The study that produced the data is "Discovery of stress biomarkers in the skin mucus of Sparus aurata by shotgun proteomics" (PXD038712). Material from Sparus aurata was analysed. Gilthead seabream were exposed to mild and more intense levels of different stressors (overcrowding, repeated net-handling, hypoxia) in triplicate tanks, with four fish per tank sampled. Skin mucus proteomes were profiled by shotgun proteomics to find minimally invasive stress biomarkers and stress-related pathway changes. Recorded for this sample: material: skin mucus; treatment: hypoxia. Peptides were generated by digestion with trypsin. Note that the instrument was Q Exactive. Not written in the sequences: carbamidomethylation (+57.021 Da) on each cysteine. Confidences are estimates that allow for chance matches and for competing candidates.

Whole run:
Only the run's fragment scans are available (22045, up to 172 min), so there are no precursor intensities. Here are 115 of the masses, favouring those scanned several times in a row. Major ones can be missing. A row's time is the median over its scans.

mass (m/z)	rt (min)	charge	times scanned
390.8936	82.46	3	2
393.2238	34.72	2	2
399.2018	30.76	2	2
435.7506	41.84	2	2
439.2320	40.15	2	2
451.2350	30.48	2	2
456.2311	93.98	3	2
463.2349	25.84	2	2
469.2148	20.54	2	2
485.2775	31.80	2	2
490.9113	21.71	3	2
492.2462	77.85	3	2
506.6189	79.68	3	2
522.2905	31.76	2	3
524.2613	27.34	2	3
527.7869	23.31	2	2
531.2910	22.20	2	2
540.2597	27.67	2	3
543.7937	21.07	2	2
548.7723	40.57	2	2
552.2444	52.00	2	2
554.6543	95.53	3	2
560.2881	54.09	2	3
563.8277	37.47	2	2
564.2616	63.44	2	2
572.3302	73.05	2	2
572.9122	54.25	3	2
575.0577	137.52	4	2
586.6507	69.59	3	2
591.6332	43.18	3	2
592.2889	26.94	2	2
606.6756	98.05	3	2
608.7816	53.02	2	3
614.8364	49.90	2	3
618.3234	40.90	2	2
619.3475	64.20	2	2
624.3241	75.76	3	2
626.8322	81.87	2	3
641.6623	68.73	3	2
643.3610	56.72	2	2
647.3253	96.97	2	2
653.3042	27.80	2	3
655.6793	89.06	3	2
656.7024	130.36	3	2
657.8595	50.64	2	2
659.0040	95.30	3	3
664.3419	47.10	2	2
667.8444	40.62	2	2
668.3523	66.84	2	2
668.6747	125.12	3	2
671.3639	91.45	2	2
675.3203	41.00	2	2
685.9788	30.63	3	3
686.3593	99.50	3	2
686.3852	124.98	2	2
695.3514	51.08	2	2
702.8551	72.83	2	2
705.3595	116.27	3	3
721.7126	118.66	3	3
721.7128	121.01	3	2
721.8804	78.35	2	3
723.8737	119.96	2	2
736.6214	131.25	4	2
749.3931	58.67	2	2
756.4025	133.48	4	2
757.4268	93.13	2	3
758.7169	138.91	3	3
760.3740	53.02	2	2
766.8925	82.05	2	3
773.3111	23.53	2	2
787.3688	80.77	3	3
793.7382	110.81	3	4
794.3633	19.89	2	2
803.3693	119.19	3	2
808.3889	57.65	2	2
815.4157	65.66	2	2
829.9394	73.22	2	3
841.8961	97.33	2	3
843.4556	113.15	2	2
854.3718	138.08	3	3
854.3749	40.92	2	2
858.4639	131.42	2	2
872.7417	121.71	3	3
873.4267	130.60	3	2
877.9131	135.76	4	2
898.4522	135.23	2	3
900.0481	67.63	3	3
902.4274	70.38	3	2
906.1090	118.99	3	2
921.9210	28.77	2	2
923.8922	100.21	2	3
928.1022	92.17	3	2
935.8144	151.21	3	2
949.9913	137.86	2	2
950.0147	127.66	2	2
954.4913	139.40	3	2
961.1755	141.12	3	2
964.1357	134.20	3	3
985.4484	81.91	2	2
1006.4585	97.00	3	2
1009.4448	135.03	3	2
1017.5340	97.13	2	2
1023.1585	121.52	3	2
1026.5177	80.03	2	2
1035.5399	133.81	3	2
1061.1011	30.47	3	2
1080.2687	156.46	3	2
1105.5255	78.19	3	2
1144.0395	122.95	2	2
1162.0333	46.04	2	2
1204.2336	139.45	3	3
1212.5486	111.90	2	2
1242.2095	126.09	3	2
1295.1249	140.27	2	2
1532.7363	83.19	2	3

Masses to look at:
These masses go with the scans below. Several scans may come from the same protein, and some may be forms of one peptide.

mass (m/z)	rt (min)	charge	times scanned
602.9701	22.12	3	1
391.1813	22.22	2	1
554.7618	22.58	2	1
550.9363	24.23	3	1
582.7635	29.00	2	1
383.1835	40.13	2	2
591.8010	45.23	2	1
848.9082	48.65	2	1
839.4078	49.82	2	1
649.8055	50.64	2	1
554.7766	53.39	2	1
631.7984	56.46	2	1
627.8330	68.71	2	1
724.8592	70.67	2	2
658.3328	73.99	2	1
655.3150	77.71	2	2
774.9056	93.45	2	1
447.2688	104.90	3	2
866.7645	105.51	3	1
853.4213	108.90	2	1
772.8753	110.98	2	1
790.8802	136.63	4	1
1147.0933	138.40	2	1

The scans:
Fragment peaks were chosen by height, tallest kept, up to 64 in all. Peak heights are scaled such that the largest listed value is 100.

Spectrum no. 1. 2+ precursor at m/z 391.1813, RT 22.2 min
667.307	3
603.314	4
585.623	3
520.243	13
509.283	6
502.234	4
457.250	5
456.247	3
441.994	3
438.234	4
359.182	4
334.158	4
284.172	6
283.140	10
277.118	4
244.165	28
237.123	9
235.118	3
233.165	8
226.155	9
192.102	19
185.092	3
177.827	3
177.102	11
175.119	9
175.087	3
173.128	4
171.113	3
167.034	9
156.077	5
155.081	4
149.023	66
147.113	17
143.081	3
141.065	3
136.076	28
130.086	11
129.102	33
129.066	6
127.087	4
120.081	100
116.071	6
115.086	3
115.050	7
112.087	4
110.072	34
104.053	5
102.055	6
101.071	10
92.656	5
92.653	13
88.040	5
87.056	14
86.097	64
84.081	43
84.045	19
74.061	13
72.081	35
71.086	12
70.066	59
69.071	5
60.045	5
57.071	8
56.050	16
Top hit: GGFEM(ox)PK
Certainty: 90%
Source protein: AHNAK nucleoprotein (AHNAK, A0A671VWS5)
Annotated peaks:
imm P 70.066
imm E-H2O 84.045
imm K-NH3 84.081
a2 87.056
imm E 102.055
imm M 104.053
b2 115.050
imm F 120.081
y1-H2O 129.102
y1-NH3 130.086
y1 147.113
y2-H2O 226.155
y2 244.165
y5++ 334.158
prec-CH4SO++ 359.182
y4-CH4SO 456.247
y4-H2O 502.234
y4 520.243
y5-CH4SO 603.314
y5 667.307

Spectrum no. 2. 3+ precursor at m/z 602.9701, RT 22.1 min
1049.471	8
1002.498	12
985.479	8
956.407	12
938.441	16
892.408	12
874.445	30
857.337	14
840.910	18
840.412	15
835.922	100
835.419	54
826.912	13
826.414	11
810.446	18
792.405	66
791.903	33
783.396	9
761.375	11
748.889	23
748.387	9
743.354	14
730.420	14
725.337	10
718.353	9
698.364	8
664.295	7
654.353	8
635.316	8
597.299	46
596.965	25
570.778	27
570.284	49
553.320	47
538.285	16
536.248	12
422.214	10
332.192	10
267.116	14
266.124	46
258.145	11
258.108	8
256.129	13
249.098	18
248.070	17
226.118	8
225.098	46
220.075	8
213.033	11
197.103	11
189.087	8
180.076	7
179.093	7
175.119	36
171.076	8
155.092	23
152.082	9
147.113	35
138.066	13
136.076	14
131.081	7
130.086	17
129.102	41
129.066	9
Top hit: HSSTSSDGSTITTITRR
Certainty: 90%
Source protein: AHNAK nucleoprotein (AHNAK, A0A671VWS5)
Annotated peaks:
y1 175.119
a2 197.103
b2 225.098
y10++ 553.320
prec-H2O+++ 596.965
prec-NH3+++ 597.299
y12++ 654.353
y6-NH3 730.420
y14++ 748.387
y15-NH3++ 783.396
y15++ 791.903
y16-H2O++ 826.414
y16-NH3++ 826.912
y16++ 835.419
y16++ M+1 835.922

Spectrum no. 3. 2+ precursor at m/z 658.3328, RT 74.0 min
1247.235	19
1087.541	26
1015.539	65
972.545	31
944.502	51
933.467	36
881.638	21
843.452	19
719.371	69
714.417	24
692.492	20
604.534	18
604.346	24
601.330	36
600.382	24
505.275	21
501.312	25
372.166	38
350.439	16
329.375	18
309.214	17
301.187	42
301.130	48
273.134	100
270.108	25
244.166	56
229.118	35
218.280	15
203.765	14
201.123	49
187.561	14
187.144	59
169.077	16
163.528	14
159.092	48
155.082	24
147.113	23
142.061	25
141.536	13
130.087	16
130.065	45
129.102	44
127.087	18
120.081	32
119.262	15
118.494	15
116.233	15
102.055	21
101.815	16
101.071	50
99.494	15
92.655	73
Top hit: VEGPDVDVNFPK
Certainty: 99%
Source protein: AHNAK nucleoprotein (AHNAK, A0A671VWS5)
Annotated peaks:
imm E 102.055
imm F 120.081
y1-H2O 129.102
y1-NH3 130.087
y1 147.113
a2 201.123
b2 229.118
y2 244.166
int. GPD 270.108
y4 505.275
y5 604.346
y6 719.371
y8 933.467
y10 1087.541

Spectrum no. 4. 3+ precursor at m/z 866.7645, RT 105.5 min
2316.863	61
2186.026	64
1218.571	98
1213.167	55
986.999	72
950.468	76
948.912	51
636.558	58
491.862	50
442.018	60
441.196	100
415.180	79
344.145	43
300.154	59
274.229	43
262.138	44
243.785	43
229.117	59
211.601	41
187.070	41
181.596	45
Top hit: ADIDVNAPDLDIKGPEIDIESSSGK
Certainty: 60%
Source protein: AHNAK nucleoprotein (AHNAK, A0A671VWS5), if the peptide is right
Annotated peaks:
b2 187.070
b3 300.154
int. DID 344.145
b4 415.180
int. PDLD 441.196
y18++ 950.468
y12 1218.571

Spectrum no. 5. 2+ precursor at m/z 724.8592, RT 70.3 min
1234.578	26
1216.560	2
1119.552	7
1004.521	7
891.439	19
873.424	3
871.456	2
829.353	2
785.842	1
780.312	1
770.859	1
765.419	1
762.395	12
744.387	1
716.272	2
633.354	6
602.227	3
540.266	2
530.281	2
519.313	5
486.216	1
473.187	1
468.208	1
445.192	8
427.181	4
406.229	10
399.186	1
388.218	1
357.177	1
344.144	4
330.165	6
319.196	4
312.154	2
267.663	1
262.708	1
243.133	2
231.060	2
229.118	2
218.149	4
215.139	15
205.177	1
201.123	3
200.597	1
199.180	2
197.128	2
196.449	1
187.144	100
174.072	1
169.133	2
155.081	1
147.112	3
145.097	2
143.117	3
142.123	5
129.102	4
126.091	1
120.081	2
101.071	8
Top hit: TIDDLEENLSTAK
Certainty: 99%
Source protein: a variant or close relative of Tropomyosin 1 (TPM1, A0A671XSG1)
Annotated peaks:
y1-H2O 129.102
y1 147.112
a2 187.144
b2-H2O 197.128
y2-NH3 201.123
b2 215.139
y2 218.149
int. ID 229.118
int. DD 231.060
int. LE 243.133
b3-H2O 312.154
y3 319.196
b3 330.165
int. IDD 344.144
int. ENL 357.177
y4-H2O 388.218
y4 406.229
b4-H2O 427.181
b4 445.192
int. DDLE 473.187
int. LEEN 486.216
y5 519.313
b5-H2O 540.266
y6 633.354
y7-H2O 744.387
y7 762.395
y8-H2O 873.424
y8 891.439
y9 1004.521
y10 1119.552
y11-H2O 1216.560
y11 1234.578

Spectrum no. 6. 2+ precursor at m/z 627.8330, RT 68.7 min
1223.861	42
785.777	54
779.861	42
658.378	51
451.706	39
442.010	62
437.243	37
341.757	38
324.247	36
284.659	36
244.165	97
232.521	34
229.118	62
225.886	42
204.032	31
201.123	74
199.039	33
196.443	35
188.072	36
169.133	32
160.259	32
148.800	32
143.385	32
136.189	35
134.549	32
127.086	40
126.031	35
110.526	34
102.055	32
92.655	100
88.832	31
Top hit: VEGPDVDVSLPK
Certainty: 90%
Source protein: AHNAK nucleoprotein (AHNAK, A0A671VWS5)
Annotated peaks:
imm E 102.055
a2 201.123
b2 229.118
y2 244.165
y6 658.378

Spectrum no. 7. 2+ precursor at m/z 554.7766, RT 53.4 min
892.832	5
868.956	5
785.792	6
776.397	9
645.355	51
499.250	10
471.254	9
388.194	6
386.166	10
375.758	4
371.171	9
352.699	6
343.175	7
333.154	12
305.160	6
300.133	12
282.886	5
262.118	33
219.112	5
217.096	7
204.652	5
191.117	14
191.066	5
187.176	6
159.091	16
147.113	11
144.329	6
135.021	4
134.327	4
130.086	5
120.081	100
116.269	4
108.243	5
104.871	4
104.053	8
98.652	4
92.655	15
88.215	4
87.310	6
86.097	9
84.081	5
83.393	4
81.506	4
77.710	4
Top hit: GGFAMPSSNIK
Certainty: 90%
Source protein: AHNAK nucleoprotein (AHNAK, A0A671VWS5)
Annotated peaks:
imm K-NH3 84.081
imm L/I 86.097
imm M 104.053
imm F 120.081
y1-NH3 130.086
y1 147.113
int. FA-CO 191.117
int. FA 219.112
b3 262.118
a4 305.160
b4 333.154
int. PSSN 386.166
int. PSSNI 499.250
y6 645.355
y7 776.397

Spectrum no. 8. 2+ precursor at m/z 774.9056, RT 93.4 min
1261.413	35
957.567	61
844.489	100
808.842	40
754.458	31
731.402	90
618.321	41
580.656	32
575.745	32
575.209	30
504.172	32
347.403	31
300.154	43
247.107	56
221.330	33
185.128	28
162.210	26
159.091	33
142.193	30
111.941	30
Top hit: QYNDALLINDTLR
Certainty: 90%
Source protein: RNA helicase (DHX58, A0A671XPU7)
Annotated peaks:
int. AL 185.128
int. DAL 300.154
b4-NH3 504.172
b5-NH3 575.209
y5 618.321
y6 731.402
y7 844.489
y8 957.567

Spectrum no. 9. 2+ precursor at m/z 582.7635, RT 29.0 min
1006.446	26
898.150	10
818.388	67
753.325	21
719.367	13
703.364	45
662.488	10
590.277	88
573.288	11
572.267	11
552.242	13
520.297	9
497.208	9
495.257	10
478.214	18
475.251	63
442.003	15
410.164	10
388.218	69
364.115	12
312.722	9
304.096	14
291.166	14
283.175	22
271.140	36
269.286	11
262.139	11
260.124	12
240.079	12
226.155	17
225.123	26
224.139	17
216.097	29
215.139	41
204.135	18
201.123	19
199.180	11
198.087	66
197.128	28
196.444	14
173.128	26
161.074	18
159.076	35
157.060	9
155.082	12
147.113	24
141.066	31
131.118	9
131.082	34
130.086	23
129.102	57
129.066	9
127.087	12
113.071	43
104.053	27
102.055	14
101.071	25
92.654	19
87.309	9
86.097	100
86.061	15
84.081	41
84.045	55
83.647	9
Top hit: GTGMDIDSPSGK
Certainty: 99%
Source protein: AHNAK nucleoprotein (AHNAK, A0A671VWS5)
Annotated peaks:
imm K-NH3 84.081
imm L/I 86.097
imm M 104.053
y1-H2O 129.102
y1-NH3 130.086
a2 131.082
b2-H2O 141.066
y1 147.113
b2 159.076
b3-H2O 198.087
y2 204.135
b3 216.097
y3 291.166
int. GMD 304.096
y4 388.218
y5 475.251
y6-H2O 572.267
y6 590.277
y7 703.364
y8 818.388
y10 1006.446

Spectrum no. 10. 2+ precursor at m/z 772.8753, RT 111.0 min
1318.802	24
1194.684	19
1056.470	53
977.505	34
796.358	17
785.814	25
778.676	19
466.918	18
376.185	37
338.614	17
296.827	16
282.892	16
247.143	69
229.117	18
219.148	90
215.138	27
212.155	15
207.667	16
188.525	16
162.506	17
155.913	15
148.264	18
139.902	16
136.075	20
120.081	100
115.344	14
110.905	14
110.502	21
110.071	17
Top hit: FVELPYQYGWDK
Certainty: 90%
Source protein: N-acylglucosamine 2-epimerase (RENBP, A0A671Y073)
Annotated peaks:
imm F 120.081
imm Y 136.075
a2 219.148
int. VE 229.117
b2 247.143
b3 376.185
y6 796.358
y8 1056.470

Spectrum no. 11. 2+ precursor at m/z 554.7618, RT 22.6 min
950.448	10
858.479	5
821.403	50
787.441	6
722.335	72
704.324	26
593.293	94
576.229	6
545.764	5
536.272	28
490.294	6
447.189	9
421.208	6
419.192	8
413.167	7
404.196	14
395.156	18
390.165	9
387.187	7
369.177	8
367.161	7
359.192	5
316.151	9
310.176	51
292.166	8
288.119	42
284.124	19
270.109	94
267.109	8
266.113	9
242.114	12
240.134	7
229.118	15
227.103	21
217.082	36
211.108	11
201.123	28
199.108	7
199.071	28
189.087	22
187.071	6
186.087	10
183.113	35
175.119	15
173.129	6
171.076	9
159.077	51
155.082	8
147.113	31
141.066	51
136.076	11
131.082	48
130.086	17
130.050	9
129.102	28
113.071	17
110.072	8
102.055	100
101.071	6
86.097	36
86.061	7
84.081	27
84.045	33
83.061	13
Top hit: ASEVEGPEYK
Certainty: 99%
Source protein: AHNAK nucleoprotein (AHNAK, A0A671VWS5)
Annotated peaks:
imm E-H2O 84.045
imm K-NH3 84.081
imm E 102.055
y1-H2O 129.102
y1-NH3 130.086
a2 131.082
imm Y 136.076
b2-H2O 141.066
y1 147.113
int. GP 155.082
b2 159.077
int. EG 187.071
int. SE-CO 189.087
int. SE-H2O 199.071
int. PE-CO 199.108
int. EV-CO 201.123
int. EV-H2O 211.108
int. SE 217.082
int. PE 227.103
int. EV 229.118
int. EGP-H2O 266.113
b3-H2O 270.109
int. EGP 284.124
b3 288.119
y2-H2O 292.166
y2 310.176
int. SEV 316.151
a4 359.192
b4-H2O 369.177
b4 387.187
int. PEY 390.165
int. EGPE 413.167
y3-H2O 421.208
int. GPEY 447.189
y4 536.272
y5 593.293
y6-H2O 704.324
y6 722.335
y7 821.403
y8 950.448

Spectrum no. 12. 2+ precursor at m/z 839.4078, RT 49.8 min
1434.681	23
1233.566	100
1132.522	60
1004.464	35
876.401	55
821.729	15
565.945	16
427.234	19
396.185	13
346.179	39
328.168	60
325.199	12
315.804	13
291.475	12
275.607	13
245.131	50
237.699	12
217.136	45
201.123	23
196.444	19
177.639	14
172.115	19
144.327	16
Top hit: MLTVTQQTQDEVER
Certainty: 90%
Source protein: Huntingtin-interacting protein 1-related protein (HIP1R, A0A671UVC0)
Annotated peaks:
int. TV 201.123
a2 217.136
b2 245.131
b3-H2O 328.168
b3 346.179
b4-H2O 427.234
y7 876.401
y8 1004.464
y9 1132.522
y10 1233.566

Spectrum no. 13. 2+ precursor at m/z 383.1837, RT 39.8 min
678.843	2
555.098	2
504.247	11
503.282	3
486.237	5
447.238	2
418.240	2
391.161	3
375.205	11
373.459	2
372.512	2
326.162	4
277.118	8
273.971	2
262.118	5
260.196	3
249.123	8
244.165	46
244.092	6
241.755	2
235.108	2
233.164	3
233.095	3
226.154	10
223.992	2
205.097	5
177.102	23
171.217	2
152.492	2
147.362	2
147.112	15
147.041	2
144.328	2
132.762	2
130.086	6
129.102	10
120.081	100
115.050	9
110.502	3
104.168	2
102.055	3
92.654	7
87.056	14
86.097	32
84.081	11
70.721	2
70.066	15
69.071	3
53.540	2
Relative to scan 1, this peptide measures about 16.00 Da lighter. The peaks in common include scan 1's b2, y1 and y2. Moved by the same mass, divided by the ion's charge: that scan's y4 to 504.247, y5++ to 326.162.
Top hit: GGFEMPK
Certainty: 99%
Source protein: AHNAK nucleoprotein (AHNAK, A0A671VWS5)
Annotated peaks:
imm P 70.066
imm K-NH3 84.081
a2 87.056
imm E 102.055
b2 115.050
imm F 120.081
y1-H2O 129.102
y1-NH3 130.086
y1 147.112
int. GF-CO 177.102
int. GF 205.097
y2-H2O 226.154
y2 244.165
int. FE-CO 249.123
b3 262.118
int. FE 277.118
y5++ 326.162
y3 375.205
b4 391.161
y4-H2O 486.237
y4 504.247

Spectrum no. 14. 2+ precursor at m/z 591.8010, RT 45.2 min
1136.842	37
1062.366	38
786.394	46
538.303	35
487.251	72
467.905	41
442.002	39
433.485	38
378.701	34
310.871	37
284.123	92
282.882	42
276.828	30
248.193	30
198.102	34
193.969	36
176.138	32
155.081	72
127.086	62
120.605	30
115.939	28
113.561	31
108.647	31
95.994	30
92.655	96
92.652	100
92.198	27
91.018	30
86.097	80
Top hit: GPEIGIEGPDAK
Certainty: 90%
Source protein: AHNAK nucleoprotein (AHNAK, A0A671VWS5)
Annotated peaks:
imm L/I 86.097
a2 127.086
b2 155.081
b3 284.123
y5 487.251
y8 786.394

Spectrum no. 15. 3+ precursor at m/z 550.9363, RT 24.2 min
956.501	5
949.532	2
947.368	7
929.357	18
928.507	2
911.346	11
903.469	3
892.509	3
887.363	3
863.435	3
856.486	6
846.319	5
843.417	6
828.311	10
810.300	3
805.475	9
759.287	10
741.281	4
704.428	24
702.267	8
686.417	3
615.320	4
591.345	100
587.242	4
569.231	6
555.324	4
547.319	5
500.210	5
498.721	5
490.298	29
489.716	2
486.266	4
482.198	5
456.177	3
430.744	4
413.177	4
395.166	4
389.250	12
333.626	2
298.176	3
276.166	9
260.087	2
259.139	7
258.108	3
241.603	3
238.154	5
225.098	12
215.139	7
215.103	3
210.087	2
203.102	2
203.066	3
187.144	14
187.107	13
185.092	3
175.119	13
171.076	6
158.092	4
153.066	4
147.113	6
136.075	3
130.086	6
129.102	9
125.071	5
Top hit: HSSTSSDGSTITTITR
Certainty: 99%
Source protein: AHNAK nucleoprotein (AHNAK, A0A671VWS5)
Annotated peaks:
y1-NH3 158.092
y1 175.119
int. TT-H2O 185.092
int. TI-CO 187.144
int. SD 203.066
int. TT 203.102
int. TI 215.139
b2 225.098
b5-H2O++ 241.603
y2-NH3 259.139
int. SDG 260.087
y2 276.166
y3 389.250
b4-H2O 395.166
b4 413.177
b5-H2O 482.198
y4 490.298
b5 500.210
b6-H2O 569.231
b6 587.242
y5 591.345
y6-H2O 686.417
b7 702.267
y6 704.428
b8-H2O 741.281
b8 759.287
y7 805.475
b9-H2O 828.311
b9 846.319
y8 892.509
b10-H2O 929.357
b10 947.368
y9 949.532

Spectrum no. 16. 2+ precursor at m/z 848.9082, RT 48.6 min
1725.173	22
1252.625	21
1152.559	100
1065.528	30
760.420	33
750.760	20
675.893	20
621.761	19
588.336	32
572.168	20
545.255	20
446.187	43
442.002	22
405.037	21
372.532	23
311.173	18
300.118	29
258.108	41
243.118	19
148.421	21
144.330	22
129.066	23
Top hit: TSEQVSSSMTALQAEK
Certainty: 90%
Source protein: Huntingtin-interacting protein 1-related protein (HIP1R, A0A671UVC0)
Annotated peaks:
int. EQ 258.108
b3-H2O 300.118
b4 446.187
b5 545.255
y5 588.336
y7 760.420
y10 1065.528
y11 1152.559

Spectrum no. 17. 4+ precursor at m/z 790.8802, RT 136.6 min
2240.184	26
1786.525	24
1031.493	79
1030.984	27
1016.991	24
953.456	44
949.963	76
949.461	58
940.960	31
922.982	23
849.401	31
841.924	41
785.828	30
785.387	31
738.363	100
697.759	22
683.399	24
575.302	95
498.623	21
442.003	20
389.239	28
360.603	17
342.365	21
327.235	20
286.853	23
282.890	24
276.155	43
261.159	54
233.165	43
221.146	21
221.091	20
Top hit: IFVGGLKDDIEEDHLSEYFSQYGEIEK
Certainty: 90%
Source protein: Heterogeneous nuclear ribonucleoprotein A0 (HNRNPA0, A0A671YDI5)
Annotated peaks:
int. YG 221.091
a2 233.165
b2 261.159
y2 276.155
y3 389.239
y5 575.302
y6 738.363
y7-NH3 849.401
b17++ 949.461
b17++ M+1 949.963
y8 953.456
b18++ 1030.984

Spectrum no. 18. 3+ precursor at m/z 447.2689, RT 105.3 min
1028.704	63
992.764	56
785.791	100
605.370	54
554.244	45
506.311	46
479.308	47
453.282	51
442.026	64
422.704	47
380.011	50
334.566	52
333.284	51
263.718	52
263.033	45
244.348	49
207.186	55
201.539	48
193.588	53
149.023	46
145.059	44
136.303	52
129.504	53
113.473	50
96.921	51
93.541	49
Top hit: unassigned

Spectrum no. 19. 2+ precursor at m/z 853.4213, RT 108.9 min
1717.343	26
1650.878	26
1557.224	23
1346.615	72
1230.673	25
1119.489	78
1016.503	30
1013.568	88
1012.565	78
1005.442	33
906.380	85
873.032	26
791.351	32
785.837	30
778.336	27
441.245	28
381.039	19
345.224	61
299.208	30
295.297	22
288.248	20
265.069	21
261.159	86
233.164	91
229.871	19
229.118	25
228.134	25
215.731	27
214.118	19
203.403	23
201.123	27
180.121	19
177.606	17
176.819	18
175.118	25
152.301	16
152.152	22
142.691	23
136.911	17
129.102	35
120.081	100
Top hit: LFVGGLNVDTDDDGLR
Certainty: 99%
Source protein: Heterogeneous nuclear ribonucleoprotein A0 (HNRNPA0, A0A671YDI5)
Annotated peaks:
imm F 120.081
y1 175.118
int. NV 214.118
int. LN 228.134
a2 233.164
b2 261.159
y3 345.224
y7 791.351
y8 906.380
y9 1005.442
y10 1119.489
y13 1346.615

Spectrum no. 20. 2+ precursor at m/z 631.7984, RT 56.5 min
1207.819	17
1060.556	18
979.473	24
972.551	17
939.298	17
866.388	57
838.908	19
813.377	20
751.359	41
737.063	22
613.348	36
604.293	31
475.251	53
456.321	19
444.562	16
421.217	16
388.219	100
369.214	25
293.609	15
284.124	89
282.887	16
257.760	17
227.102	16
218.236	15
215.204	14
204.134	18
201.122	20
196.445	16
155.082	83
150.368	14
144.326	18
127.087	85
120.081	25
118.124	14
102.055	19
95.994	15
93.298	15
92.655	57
Top hit: GPEIDFESPSGK
Certainty: 99%
Source protein: AHNAK nucleoprotein (AHNAK, A0A671VWS5)
Annotated peaks:
imm E 102.055
imm F 120.081
a2 127.087
b2 155.082
y2 204.134
int. PE 227.102
b3 284.124
y4 388.219
y5 475.251
y6 604.293
y7 751.359
y8 866.388
y9 979.473

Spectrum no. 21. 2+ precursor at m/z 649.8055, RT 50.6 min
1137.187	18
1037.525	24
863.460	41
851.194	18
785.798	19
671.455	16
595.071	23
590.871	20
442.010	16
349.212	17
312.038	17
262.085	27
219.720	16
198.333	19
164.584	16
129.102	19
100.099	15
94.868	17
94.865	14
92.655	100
Top hit: CTSSPDYLISR
Certainty: 60%
Source protein: Huntingtin-interacting protein 1-related protein (HIP1R, A0A671UVC0), if the peptide is right
Annotated peaks:
b2 262.085
y7 863.460
y9 1037.525

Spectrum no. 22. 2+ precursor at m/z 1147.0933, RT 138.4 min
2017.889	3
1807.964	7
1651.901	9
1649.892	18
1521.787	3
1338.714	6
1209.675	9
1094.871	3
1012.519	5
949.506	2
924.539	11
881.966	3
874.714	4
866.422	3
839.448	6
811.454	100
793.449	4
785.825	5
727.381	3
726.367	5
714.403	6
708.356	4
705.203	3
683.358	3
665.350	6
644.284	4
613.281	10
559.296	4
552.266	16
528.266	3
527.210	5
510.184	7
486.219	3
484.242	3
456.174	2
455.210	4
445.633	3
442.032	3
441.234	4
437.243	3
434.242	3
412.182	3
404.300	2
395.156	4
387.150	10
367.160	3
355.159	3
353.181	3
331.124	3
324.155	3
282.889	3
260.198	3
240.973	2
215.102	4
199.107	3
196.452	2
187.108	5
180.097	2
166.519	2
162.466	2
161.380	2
Top hit: GDVDVSAPTIEGDIIPPELDIK
Certainty: 90%
Source protein: AHNAK nucleoprotein (AHNAK, A0A671VWS5)
Annotated peaks:
int. VS 187.108
int. PT 199.107
int. DV 215.102
y2 260.198
int. PPE 324.155
b4 387.150
int. PTIE 441.234
int. PELD 455.210
b5 486.219
int. PPELD 552.266
int. PTIEGD 613.281
b7 644.284
int. PPELDI 665.350
y6 714.403
y7-H2O 793.449
y7 811.454
y8 924.539
y11 1209.675
y12 1338.714
y15 1649.892
y17 1807.964

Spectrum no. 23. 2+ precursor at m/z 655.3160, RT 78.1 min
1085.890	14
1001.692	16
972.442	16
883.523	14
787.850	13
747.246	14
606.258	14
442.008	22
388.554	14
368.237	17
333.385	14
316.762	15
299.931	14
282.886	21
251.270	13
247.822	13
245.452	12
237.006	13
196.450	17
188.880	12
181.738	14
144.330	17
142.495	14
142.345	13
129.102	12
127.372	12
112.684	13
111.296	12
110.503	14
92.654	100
Top hit: KRASSSSCNGQK
Certainty: 60%
Source protein: Leucine-rich repeat-containing protein 26-like (si:ch211-106k21.5, A0A671WGT4), if the peptide is right
Annotated peaks:
y1-H2O 129.102
y5 606.258

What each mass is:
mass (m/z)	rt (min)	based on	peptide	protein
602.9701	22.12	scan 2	HSSTSSDGSTITTITRR	AHNAK
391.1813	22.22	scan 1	GGFEM(ox)PK	AHNAK
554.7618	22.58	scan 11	ASEVEGPEYK	AHNAK
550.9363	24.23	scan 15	HSSTSSDGSTITTITR	AHNAK
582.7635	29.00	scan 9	GTGMDIDSPSGK	AHNAK
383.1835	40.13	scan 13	GGFEMPK	AHNAK
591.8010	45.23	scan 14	GPEIGIEGPDAK	AHNAK
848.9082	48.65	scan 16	TSEQVSSSMTALQAEK	HIP1R
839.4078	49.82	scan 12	MLTVTQQTQDEVER	HIP1R
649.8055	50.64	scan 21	CTSSPDYLISR (uncertain)	HIP1R, if the peptide is right
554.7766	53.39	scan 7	GGFAMPSSNIK	AHNAK
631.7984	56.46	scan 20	GPEIDFESPSGK	AHNAK
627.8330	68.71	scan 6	VEGPDVDVSLPK	AHNAK
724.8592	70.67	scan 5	TIDDLEENLSTAK	a variant or close relative of TPM1
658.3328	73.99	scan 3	VEGPDVDVNFPK	AHNAK
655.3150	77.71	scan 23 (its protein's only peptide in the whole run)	KRASSSSCNGQK (uncertain)	si:ch211-106k21.5, if the peptide is right (rests on one peptide)
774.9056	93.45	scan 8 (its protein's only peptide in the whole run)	QYNDALLINDTLR	DHX58 (rests on one peptide)
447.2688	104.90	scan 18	unlabelled	-
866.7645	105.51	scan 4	ADIDVNAPDLDIKGPEIDIESSSGK (uncertain)	AHNAK, if the peptide is right
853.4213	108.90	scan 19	LFVGGLNVDTDDDGLR	HNRNPA0
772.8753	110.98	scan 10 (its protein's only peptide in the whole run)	FVELPYQYGWDK	RENBP (rests on one peptide)
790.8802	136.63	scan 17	IFVGGLKDDIEEDHLSEYFSQYGEIEK	HNRNPA0
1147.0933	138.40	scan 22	GDVDVSAPTIEGDIIPPELDIK	AHNAK

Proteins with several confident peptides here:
- Scans 1, 2, 3, 6, 7, 9, 11, 13, 14, 15, 20 and 22: 11 peptides of AHNAK nucleoprotein (AHNAK, A0A671VWS5). These scans cover residues 95-111, 798-809, 841-862, 866-876, 2096-2102, 2829-2840, 3139-3150, 3233-3244, 4848-4859 and 6123-6132 of its 6582 residues. Scan 4 may belong here too.
- Scans 12 and 16: 2 peptides of Huntingtin-interacting protein 1-related protein (HIP1R, A0A671UVC0). These scans cover residues 476-489 and 552-567 of its 1069 residues. Scan 21 may belong here too.
- Scans 17 and 19: 2 peptides of Heterogeneous nuclear ribonucleoprotein A0 (HNRNPA0, A0A671YDI5). These scans cover residues 8-23 and 99-125 of its 194 residues.